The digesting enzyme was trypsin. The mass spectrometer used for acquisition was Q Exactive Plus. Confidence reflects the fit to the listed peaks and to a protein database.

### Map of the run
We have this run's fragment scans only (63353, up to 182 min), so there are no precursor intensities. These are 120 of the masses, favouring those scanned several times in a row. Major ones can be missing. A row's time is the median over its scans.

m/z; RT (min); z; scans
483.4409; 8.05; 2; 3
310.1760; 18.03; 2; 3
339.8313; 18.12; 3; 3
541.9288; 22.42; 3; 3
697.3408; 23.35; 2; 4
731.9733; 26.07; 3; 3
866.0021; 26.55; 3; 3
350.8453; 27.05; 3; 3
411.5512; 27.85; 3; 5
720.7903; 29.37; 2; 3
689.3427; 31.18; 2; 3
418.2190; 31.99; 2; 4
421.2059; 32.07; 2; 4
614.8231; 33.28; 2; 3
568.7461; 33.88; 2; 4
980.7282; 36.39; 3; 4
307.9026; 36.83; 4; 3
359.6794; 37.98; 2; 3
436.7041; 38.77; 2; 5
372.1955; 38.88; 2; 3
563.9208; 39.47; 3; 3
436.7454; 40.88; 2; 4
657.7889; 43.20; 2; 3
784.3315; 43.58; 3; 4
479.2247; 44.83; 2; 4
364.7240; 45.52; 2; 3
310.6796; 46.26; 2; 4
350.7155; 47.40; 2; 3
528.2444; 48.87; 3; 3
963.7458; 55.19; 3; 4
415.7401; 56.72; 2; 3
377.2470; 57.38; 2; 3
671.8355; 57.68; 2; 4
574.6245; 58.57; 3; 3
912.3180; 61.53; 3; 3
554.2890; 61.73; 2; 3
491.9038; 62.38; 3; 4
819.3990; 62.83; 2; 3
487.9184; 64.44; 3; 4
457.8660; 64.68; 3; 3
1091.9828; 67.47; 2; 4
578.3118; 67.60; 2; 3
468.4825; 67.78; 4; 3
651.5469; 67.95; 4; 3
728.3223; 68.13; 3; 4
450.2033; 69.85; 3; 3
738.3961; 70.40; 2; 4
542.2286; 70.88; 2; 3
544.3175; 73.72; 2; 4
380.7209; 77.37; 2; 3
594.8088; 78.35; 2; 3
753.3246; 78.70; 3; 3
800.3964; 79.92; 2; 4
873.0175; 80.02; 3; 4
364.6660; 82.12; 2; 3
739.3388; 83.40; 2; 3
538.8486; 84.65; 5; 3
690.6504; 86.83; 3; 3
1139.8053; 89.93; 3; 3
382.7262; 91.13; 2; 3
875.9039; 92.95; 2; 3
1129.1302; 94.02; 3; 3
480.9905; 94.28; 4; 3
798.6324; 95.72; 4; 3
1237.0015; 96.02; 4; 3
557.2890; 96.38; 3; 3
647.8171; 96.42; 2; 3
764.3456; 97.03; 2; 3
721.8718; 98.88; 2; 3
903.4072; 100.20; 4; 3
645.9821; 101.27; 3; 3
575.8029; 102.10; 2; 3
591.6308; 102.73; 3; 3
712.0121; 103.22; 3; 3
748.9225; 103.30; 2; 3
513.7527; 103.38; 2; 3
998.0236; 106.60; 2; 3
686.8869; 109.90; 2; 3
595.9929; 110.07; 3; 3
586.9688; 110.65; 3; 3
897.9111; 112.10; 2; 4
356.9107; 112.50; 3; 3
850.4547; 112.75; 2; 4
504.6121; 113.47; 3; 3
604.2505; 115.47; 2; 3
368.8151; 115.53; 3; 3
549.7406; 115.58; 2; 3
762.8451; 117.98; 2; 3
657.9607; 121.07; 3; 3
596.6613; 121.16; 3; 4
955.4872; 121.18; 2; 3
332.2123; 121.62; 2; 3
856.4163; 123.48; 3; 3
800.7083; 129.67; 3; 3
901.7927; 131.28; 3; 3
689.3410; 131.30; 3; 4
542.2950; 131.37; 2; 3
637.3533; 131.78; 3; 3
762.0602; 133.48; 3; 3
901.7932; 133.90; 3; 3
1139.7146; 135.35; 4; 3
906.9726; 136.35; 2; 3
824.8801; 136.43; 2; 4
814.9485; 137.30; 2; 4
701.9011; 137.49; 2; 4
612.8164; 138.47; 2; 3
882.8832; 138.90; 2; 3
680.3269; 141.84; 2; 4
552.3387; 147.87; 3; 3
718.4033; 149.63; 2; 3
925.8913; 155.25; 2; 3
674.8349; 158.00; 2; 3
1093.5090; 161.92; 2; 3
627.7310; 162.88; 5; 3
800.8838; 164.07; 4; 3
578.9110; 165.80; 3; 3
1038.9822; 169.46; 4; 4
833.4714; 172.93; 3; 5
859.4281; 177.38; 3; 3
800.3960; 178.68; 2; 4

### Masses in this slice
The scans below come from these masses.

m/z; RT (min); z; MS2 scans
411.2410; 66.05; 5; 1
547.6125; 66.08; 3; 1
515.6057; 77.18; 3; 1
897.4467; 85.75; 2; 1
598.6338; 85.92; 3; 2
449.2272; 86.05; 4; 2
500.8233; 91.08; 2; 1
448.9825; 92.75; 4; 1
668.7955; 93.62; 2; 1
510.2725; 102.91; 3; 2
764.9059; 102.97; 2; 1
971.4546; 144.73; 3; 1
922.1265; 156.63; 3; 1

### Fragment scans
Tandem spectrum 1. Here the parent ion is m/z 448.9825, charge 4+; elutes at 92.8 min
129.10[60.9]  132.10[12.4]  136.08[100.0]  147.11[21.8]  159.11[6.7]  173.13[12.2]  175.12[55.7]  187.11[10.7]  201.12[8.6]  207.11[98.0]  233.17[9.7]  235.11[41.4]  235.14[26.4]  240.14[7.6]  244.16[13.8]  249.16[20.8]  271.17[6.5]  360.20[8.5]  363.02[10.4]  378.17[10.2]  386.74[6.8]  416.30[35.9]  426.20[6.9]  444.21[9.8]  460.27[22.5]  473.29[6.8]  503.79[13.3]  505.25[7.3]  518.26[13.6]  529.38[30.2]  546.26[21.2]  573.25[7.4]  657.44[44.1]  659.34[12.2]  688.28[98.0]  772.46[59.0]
Top hit: KGEEEDVSFDQILKR (very strong)
Assigned peaks: 175.12 y1; 416.30 y3; 529.38 y4; 657.44 y5; 772.46 y6; 386.74 y6^2; 460.27 y7^2; 503.79 y8^2; 444.21 b4; 573.25 b5; 688.28 b6; 426.20 b4-H2O; 159.11 internal-VS-CO; 187.11 internal-VS; 207.11 internal-SF-CO; 235.11 internal-SF

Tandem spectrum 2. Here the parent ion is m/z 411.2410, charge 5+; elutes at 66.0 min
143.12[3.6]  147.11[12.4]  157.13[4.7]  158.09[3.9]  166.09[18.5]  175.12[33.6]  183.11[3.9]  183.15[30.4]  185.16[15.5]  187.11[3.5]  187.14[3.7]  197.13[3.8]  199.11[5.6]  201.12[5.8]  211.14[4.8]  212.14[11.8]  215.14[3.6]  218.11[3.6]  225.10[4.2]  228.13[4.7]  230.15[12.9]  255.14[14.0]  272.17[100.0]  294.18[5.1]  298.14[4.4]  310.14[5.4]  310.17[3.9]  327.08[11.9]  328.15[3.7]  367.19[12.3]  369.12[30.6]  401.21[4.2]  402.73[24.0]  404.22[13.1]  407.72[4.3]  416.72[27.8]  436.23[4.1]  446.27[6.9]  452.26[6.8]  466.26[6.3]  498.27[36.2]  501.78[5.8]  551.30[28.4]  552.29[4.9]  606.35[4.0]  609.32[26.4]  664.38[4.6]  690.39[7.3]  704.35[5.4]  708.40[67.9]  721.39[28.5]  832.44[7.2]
Top hit: KVSHHSGVVALTKPIPEPR (very strong)
Assigned peaks: 175.12 y1; 272.17 y2; 401.21 y3; 498.27 y4; 708.40 y6; 452.26 b4; 367.19 b7^2; 832.44 b8; 416.72 b8^2; 466.26 b9^2; 501.78 b10^2; 158.09 y1-NH3; 255.14 y2-NH3; 690.39 y6-H2O; 211.14 b2-NH3; 407.72 b8-H2O^2; 664.38 b13-NH3^2; 187.11 internal-VS; 187.14 internal-LT-CO; 197.13 internal-LT-H2O; 212.14 internal-TK-H2O; 215.14 internal-LT; 225.10 internal-SH; 230.15 internal-TK

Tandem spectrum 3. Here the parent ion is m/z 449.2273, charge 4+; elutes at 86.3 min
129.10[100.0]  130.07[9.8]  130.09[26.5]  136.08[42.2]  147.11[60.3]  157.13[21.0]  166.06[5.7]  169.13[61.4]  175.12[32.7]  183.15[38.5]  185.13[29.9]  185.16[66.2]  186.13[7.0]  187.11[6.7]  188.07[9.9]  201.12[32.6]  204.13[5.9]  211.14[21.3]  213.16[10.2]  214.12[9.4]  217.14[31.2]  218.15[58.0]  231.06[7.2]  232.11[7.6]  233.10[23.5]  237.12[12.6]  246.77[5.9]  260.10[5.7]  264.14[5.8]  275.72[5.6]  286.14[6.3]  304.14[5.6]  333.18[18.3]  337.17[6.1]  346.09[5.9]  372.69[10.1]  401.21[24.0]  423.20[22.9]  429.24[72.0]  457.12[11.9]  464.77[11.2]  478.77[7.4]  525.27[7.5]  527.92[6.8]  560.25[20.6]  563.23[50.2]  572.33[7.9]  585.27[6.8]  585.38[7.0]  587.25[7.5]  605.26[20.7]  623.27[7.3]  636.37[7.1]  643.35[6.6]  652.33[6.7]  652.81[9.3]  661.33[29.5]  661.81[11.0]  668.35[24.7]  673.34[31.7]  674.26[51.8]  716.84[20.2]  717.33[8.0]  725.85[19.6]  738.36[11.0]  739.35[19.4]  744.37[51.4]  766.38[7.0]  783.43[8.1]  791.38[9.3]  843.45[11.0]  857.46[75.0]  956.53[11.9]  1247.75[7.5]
Top hit: IALHHGLDVFQDDDAK (very strong)
Assigned peaks: 147.11 y1; 218.15 y2; 333.18 y3; 563.23 y5; 185.13 b2; 572.33 b5; 857.46 b8; 429.24 b8^2; 956.53 b9; 478.77 b9^2; 129.10 y1-H2O; 130.09 y1-NH3; 201.12 y2-NH3; 674.26 y6-NH3; 157.13 a2; 286.14 internal-GLD; 346.09 internal-DDD; 423.20 internal-HGLD

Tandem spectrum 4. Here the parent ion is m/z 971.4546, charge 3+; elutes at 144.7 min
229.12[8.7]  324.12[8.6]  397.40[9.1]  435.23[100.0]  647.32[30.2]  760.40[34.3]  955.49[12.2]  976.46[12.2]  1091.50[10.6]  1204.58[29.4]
Top hit: NPESQC(cam)YVHYELSVLDTDIPDPYR selected as M+2 (strong)
Assigned peaks: 435.23 y3; 647.32 y5; 760.40 y6; 976.46 y8; 1091.50 y9; 1204.58 y10; 324.12 b3-NH3; 229.12 internal-LD

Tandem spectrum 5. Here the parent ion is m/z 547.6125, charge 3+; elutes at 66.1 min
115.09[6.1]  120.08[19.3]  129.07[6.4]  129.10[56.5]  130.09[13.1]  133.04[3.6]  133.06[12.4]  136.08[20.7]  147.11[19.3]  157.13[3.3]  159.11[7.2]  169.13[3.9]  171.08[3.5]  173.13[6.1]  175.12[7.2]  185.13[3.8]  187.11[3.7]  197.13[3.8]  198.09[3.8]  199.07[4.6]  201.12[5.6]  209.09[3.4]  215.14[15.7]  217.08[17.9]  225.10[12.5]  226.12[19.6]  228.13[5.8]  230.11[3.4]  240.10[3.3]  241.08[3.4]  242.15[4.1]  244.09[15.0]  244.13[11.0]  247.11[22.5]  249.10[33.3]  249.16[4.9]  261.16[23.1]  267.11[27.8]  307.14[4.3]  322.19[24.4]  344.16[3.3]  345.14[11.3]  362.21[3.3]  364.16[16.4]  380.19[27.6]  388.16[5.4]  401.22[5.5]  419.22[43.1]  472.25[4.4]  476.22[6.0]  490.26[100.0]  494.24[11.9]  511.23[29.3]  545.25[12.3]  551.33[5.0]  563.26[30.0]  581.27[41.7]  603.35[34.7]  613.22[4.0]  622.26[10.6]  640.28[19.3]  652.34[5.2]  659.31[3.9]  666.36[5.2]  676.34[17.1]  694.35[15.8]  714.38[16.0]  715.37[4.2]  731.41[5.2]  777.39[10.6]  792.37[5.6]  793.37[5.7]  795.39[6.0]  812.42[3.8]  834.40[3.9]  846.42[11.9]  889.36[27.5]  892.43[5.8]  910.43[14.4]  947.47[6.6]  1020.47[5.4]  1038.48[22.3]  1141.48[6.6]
Top hit: EHINSLTDQIAGTNK (very strong)
Assigned peaks: 147.11 y1; 261.16 y2; 362.21 y3; 419.22 y4; 490.26 y5; 603.35 y6; 731.41 y7; 846.42 y8; 947.47 y9; 267.11 b2; 380.19 b3; 494.24 b4; 581.27 b5; 694.35 b6; 795.39 b7; 910.43 b8; 1038.48 b9; 129.10 y1-H2O; 130.09 y1-NH3; 244.13 y2-NH3; 401.22 y4-H2O; 472.25 y5-H2O; 714.38 y7-NH3; 476.22 b4-H2O; 563.26 b5-H2O; 676.34 b6-H2O; 777.39 b7-H2O; 1020.47 b9-H2O; 511.23 b9-NH3^2; 129.07 internal-AG; 157.13 internal-IA-CO; 173.13 internal-SL-CO; 185.13 internal-IA; 197.13 internal-LT-H2O; 199.07 internal-TD-H2O; 201.12 internal-SL; 215.14 internal-LT; 217.08 internal-TD; 228.13 internal-IN; 230.11 internal-AGT; 242.15 internal-QI; 244.09 internal-DQ; 344.16 internal-AGTN; 345.14 internal-TDQ
Looks chimeric with: IYSHSGEDIEFGC(cam)K [z=3] - 307.14 y2; 364.16 y3; 640.28 y5; 889.36 b8; 1141.48 y10

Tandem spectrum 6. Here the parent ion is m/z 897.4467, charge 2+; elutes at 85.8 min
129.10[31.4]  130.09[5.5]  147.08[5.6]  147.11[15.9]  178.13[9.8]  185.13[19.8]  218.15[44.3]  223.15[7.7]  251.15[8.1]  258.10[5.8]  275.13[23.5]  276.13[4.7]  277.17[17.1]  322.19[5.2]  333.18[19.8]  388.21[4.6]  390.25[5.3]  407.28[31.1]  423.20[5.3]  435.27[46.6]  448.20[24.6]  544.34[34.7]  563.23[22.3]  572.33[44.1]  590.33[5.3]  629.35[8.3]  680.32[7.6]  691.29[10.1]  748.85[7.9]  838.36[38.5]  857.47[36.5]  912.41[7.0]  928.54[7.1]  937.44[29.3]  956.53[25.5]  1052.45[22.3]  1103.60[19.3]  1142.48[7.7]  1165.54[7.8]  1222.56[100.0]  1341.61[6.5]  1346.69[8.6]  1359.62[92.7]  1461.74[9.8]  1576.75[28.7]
The same neutral mass as scan 3, at another charge. Shared peaks include scan 3's b2, b5, b8, b9, y1, y2, y3 and y5.
Top hit: IALHHGLDVFQDDDAK (very strong)
Assigned peaks: 147.11 y1; 218.15 y2; 333.18 y3; 448.20 y4; 563.23 y5; 691.29 y6; 838.36 y7; 937.44 y8; 1052.45 y9; 1165.54 y10; 1222.56 y11; 1359.62 y12; 680.32 y12^2; 748.85 y13^2; 185.13 b2; 435.27 b4; 572.33 b5; 629.35 b6; 857.47 b8; 956.53 b9; 1103.60 b10; 1346.69 b12; 1576.75 b14; 129.10 y1-H2O; 130.09 y1-NH3; 1341.61 y12-H2O; 407.28 a4; 544.34 a5; 928.54 a9; 223.15 internal-LH-CO; 251.15 internal-LH; 275.13 internal-HH; 276.13 internal-FQ; 322.19 internal-ALH; 423.20 internal-HGLD

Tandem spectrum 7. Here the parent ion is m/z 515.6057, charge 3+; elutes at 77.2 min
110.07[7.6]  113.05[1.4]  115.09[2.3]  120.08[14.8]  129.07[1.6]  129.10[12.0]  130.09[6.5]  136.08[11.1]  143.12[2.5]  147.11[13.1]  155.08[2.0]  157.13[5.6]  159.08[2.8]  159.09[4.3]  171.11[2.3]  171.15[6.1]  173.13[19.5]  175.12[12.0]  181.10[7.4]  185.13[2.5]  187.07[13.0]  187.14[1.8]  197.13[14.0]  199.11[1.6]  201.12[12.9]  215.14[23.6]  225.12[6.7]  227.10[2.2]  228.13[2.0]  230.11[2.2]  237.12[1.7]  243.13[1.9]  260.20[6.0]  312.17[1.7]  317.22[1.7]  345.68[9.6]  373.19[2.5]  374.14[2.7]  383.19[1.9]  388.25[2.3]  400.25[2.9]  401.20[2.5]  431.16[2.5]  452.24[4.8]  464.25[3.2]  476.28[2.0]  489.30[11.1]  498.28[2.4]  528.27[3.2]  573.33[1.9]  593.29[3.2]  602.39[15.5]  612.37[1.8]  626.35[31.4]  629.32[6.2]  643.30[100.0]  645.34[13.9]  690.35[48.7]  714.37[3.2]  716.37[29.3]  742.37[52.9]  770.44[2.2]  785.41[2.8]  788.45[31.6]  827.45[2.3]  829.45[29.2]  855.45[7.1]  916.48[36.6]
Top hit: RLEEDVLPEM(ox)GIK (very strong)
Assigned peaks: 147.11 y1; 260.20 y2; 317.22 y3; 464.25 y4; 593.29 y5; 690.35 y6; 345.68 y6^2; 528.27 b4; 643.30 b5; 742.37 b6; 855.45 b7; 129.10 y1-H2O; 130.09 y1-NH3; 400.25 y4-CH4SO; 626.35 y6-CH4SO; 714.37 a6; 827.45 a7; 374.14 internal-PEM(ox); 431.16 internal-PEM(ox)G

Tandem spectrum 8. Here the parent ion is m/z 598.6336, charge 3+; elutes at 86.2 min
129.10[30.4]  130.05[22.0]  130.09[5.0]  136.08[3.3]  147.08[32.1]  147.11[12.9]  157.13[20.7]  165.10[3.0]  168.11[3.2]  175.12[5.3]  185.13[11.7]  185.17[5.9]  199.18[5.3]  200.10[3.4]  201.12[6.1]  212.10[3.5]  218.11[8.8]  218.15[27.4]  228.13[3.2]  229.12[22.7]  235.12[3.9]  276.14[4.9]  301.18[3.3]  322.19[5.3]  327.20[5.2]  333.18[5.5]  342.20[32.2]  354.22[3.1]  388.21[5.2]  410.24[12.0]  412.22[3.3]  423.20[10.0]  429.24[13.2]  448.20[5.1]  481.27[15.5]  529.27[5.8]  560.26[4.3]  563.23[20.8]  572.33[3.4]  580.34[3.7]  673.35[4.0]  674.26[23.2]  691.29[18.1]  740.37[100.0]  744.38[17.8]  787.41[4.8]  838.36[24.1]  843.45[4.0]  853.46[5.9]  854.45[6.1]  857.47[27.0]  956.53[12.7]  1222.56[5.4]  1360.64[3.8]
Same neutral mass as scan 6, at another charge and at about the same time. The peaks in common include scan 6's y1, y2, y3, y4, y5, y6, y7 and y11.
Top hit: IALHHGLDVFQDDDAK (very strong)
Assigned peaks: 147.11 y1; 218.15 y2; 333.18 y3; 448.20 y4; 563.23 y5; 691.29 y6; 838.36 y7; 1222.56 y11; 185.13 b2; 572.33 b5; 857.47 b8; 429.24 b8^2; 956.53 b9; 129.10 y1-H2O; 130.09 y1-NH3; 201.12 y2-NH3; 674.26 y6-NH3; 157.13 a2; 322.19 internal-ALH; 388.21 internal-LHH; 423.20 internal-HGLD

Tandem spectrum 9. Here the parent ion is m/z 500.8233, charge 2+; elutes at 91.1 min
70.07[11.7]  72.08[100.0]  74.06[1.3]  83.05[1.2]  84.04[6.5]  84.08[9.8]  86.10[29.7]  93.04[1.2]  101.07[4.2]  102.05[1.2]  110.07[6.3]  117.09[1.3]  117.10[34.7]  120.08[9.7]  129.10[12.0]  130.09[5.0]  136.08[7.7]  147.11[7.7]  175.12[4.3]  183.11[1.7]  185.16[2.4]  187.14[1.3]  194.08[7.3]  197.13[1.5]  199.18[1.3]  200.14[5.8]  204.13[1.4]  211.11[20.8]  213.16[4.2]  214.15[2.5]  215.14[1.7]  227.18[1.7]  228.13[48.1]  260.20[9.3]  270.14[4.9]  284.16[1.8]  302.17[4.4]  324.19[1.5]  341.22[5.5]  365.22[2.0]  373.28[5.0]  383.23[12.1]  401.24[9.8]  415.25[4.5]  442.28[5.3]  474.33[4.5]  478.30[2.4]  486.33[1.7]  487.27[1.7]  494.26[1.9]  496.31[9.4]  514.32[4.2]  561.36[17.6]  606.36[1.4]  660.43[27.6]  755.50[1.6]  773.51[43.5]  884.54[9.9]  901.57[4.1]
Top hit: VQIVSTIIK (very strong)
Assigned peaks: 147.11 y1; 260.20 y2; 373.28 y3; 474.33 y4; 561.36 y5; 660.43 y6; 773.51 y7; 901.57 y8; 228.13 b2; 341.22 b3; 129.10 y1-H2O; 130.09 y1-NH3; 755.50 y7-H2O; 884.54 y8-NH3; 442.28 y8-H2O^2; 211.11 b2-NH3; 324.19 b3-NH3; 200.14 a2; 185.16 internal-IV-CO; 187.14 internal-TI-CO; 197.13 internal-TI-H2O; 199.18 internal-II-CO; 213.16 internal-IV; 215.14 internal-TI; 227.18 internal-II; 284.16 internal-STI-H2O; 302.17 internal-STI; 401.24 internal-IVST; 415.25 internal-STII; 72.08 imm(V); 74.06 imm(T); 84.04 imm(Q-NH3); 84.08 imm(K-NH3); 86.10 imm(L/I); 101.07 imm(Q)

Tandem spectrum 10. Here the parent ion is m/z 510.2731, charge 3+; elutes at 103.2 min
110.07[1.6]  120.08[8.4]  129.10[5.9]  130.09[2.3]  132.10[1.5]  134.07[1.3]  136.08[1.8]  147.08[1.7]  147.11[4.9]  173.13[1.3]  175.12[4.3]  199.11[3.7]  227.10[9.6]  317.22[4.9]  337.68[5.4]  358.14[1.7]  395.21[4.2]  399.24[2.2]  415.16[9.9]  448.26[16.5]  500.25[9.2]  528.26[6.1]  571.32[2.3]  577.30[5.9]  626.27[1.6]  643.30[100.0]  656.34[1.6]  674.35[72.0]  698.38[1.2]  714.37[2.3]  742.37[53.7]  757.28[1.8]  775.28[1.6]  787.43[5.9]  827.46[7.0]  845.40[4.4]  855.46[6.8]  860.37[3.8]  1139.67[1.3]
Against scan 7, the neutral mass is about 16.00 Da lighter. Recurring here: scan 7's b5, b6, b7, y1 and y3. Moved by the same mass, divided by the ion's charge: that scan's y4 to 448.26, y5 to 577.30, y6 to 674.35, y6^2 to 337.68.
Top hit: RLEEDVLPEMGIK (very strong)
Assigned peaks: 147.11 y1; 317.22 y3; 448.26 y4; 577.30 y5; 674.35 y6; 337.68 y6^2; 787.43 y7; 399.24 b3; 643.30 b5; 742.37 b6; 855.46 b7; 129.10 y1-H2O; 130.09 y1-NH3; 656.34 y6-H2O; 626.27 b5-NH3; 714.37 a6; 827.46 a7; 199.11 internal-PE-CO; 227.10 internal-PE; 358.14 internal-PEM; 415.16 internal-PEMG

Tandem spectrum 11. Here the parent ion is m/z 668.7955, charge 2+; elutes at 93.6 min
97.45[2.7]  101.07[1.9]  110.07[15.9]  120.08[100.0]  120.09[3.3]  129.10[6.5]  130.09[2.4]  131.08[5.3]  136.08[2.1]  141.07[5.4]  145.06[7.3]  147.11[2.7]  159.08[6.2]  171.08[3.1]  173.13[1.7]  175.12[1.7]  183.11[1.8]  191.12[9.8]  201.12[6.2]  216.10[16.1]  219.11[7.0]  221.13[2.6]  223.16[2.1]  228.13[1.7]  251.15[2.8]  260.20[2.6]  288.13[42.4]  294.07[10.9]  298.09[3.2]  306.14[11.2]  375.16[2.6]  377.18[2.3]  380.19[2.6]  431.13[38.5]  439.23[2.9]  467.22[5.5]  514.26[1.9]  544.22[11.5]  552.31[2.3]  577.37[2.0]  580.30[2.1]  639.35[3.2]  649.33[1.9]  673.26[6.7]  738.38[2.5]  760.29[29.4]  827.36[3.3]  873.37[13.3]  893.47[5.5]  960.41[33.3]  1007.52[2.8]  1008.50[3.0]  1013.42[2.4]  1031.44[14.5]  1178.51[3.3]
Top hit: GTFASLSELHC(cam)D (very strong)
Assigned peaks: 294.07 y2; 431.13 y3; 544.22 y4; 673.26 y5; 760.29 y6; 873.37 y7; 960.41 y8; 1031.44 y9; 1178.51 y10; 159.08 b2; 306.14 b3; 377.18 b4; 1013.42 y9-H2O; 141.07 b2-H2O; 288.13 b3-H2O; 131.08 a2; 173.13 internal-SL-CO; 183.11 internal-SL-H2O; 191.12 internal-FA-CO; 201.12 internal-SL; 219.11 internal-FA; 223.16 internal-LH-CO; 251.15 internal-LH; 298.09 internal-HC(cam); 380.19 internal-ELH; 467.22 internal-SELH; 110.07 imm(H); 120.08 imm(F)

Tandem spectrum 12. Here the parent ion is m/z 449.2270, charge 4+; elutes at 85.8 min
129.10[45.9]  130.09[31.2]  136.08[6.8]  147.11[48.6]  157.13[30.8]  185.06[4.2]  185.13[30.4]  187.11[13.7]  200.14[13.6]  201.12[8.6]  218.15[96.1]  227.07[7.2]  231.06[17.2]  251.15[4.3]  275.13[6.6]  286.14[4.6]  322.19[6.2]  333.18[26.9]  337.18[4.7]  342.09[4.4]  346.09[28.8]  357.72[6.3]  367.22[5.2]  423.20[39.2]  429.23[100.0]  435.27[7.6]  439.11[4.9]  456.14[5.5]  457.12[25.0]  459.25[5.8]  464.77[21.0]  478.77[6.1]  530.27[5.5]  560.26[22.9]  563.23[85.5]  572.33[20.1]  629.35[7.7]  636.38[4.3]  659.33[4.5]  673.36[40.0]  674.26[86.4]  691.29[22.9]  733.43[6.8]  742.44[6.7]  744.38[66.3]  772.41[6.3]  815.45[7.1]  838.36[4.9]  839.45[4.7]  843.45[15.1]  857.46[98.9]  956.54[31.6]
Same neutral mass as scan 6, in a different charge state and at about the same time. Recurring here: that scan's b8, b9, y1, y2, y3, y5, y6 and y7.
Top hit: IALHHGLDVFQDDDAK (very strong)
Assigned peaks: 147.11 y1; 218.15 y2; 333.18 y3; 563.23 y5; 691.29 y6; 838.36 y7; 185.13 b2; 435.27 b4; 572.33 b5; 629.35 b6; 742.44 b7; 857.46 b8; 429.23 b8^2; 956.54 b9; 478.77 b9^2; 129.10 y1-H2O; 130.09 y1-NH3; 200.14 y2-H2O; 201.12 y2-NH3; 674.26 y6-NH3; 839.45 b8-H2O; 157.13 a2; 231.06 internal-DD; 251.15 internal-LH; 275.13 internal-HH; 286.14 internal-GLD; 322.19 internal-ALH; 346.09 internal-DDD; 423.20 internal-HGLD

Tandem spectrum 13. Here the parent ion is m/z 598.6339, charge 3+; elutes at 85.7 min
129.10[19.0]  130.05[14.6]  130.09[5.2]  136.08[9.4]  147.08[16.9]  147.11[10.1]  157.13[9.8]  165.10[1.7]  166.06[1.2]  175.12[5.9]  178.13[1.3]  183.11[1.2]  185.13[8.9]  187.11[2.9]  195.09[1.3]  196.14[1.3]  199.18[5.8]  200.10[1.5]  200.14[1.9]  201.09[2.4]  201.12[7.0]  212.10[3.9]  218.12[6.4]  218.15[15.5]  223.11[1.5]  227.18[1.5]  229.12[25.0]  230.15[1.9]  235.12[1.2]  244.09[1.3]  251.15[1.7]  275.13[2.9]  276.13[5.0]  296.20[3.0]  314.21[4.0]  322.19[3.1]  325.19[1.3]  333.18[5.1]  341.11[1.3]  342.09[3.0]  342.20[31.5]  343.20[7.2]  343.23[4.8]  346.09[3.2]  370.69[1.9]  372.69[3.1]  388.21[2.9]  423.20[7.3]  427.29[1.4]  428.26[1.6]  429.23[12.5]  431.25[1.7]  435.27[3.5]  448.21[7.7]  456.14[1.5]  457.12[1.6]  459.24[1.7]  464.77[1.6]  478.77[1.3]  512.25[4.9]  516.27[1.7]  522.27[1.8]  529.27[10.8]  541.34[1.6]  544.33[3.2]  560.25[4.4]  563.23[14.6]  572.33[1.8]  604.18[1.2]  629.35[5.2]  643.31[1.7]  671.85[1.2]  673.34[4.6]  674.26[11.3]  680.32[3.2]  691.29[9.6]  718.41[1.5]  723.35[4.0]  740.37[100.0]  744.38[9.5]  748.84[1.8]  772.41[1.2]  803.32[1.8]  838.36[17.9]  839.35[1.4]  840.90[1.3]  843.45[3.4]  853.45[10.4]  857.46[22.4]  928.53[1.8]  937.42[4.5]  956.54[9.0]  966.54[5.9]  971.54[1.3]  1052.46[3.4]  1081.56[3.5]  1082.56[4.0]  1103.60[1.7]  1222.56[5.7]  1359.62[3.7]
Same neutral mass as scan 3, at another charge. Shared peaks include that scan's b5, b8, b8^2, b9^2, y1, y2, y3 and y5.
Top hit: IALHHGLDVFQDDDAK (very strong)
Assigned peaks: 147.11 y1; 218.15 y2; 333.18 y3; 448.21 y4; 563.23 y5; 691.29 y6; 838.36 y7; 937.42 y8; 1052.46 y9; 1222.56 y11; 1359.62 y12; 748.84 y13^2; 840.90 y15^2; 185.13 b2; 435.27 b4; 572.33 b5; 629.35 b6; 857.46 b8; 429.23 b8^2; 478.77 b9^2; 1103.60 b10; 129.10 y1-H2O; 130.09 y1-NH3; 200.14 y2-H2O; 201.12 y2-NH3; 674.26 y6-NH3; 157.13 a2; 544.33 a5; 322.19 internal-ALH; 346.09 internal-DDD; 388.21 internal-LHH; 423.20 internal-HGLD; 459.24 internal-ALHH

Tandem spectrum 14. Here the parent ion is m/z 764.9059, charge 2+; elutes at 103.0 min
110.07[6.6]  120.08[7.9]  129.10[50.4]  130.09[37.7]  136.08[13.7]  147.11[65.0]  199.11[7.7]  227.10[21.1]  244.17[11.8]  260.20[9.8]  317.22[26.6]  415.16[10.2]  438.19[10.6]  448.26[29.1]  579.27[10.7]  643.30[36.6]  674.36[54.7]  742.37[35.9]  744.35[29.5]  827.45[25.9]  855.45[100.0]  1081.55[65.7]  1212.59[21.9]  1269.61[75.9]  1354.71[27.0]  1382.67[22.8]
Same neutral mass as scan 10, in a different charge state and at about the same time. Recurring here: that scan's b5, b6, b7, y1, y3, y4 and y6.
Top hit: RLEEDVLPEMGIK (very strong)
Assigned peaks: 147.11 y1; 260.20 y2; 317.22 y3; 448.26 y4; 674.36 y6; 643.30 b5; 742.37 b6; 855.45 b7; 1081.55 b9; 1212.59 b10; 1269.61 b11; 129.10 y1-H2O; 130.09 y1-NH3; 1354.71 y12-H2O; 199.11 internal-PE-CO; 227.10 internal-PE; 415.16 internal-PEMG

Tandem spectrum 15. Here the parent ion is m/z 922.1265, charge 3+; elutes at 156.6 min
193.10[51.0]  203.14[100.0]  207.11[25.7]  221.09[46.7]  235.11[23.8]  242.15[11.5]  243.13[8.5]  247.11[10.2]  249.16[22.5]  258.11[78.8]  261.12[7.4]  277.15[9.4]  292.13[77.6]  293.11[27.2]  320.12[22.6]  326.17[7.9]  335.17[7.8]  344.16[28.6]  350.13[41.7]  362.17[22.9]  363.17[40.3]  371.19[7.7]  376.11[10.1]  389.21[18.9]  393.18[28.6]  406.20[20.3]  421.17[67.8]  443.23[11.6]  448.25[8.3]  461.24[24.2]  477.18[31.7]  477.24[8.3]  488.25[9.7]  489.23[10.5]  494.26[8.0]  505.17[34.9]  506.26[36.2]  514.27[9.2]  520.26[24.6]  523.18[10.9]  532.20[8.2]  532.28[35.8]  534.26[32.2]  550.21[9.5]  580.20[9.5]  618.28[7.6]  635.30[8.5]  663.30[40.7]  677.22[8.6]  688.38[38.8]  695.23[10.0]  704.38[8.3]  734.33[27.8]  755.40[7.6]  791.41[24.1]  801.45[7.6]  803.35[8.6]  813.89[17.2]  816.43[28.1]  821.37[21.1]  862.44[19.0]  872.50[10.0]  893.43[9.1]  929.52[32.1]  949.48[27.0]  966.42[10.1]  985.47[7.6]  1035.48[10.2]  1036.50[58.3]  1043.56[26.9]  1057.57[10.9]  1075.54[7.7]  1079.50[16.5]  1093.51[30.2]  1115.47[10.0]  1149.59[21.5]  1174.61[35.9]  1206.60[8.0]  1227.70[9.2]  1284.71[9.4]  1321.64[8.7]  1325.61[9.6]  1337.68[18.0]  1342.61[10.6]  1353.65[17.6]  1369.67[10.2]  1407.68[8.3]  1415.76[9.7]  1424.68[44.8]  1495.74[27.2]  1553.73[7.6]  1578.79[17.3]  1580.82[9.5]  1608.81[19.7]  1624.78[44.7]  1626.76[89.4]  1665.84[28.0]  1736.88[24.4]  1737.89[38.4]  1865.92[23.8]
Top hit: AGEYIEASYMNLQRPYTVAIAGYAL (very strong)
Assigned peaks: 203.14 y2; 494.26 y5; 258.11 b3; 421.17 b4; 534.26 b5; 663.30 b6; 734.33 b7; 821.37 b8; 1115.47 b10; 1342.61 b12; 1626.76 b14; 813.89 b14^2; 1079.50 b19^2; 803.35 b8-H2O; 966.42 b9-H2O; 985.47 b17-H2O^2; 1035.48 b18-NH3^2; 393.18 a4; 506.26 a5; 635.30 a6; 242.15 internal-IAG; 292.13 internal-AGY; 344.16 internal-PYT-H2O; 350.13 internal-GEY; 362.17 internal-PYT; 363.17 internal-AGYA; 406.20 internal-EYI; 461.24 internal-PYTV; 477.24 internal-YIEA; 532.28 internal-PYTVA

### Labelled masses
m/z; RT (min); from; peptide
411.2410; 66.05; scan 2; KVSHHSGVVALTKPIPEPR
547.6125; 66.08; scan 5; EHINSLTDQIAGTNK
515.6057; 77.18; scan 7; RLEEDVLPEM(ox)GIK
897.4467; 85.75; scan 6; IALHHGLDVFQDDDAK
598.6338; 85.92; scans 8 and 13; IALHHGLDVFQDDDAK
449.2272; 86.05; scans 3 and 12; IALHHGLDVFQDDDAK
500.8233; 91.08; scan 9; VQIVSTIIK
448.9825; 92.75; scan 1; KGEEEDVSFDQILKR
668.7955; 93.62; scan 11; GTFASLSELHC(cam)D
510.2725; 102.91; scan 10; RLEEDVLPEMGIK
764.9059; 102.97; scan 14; RLEEDVLPEMGIK
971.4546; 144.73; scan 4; NPESQC(cam)YVHYELSVLDTDIPDPYR selected as M+2
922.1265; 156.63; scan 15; AGEYIEASYMNLQRPYTVAIAGYAL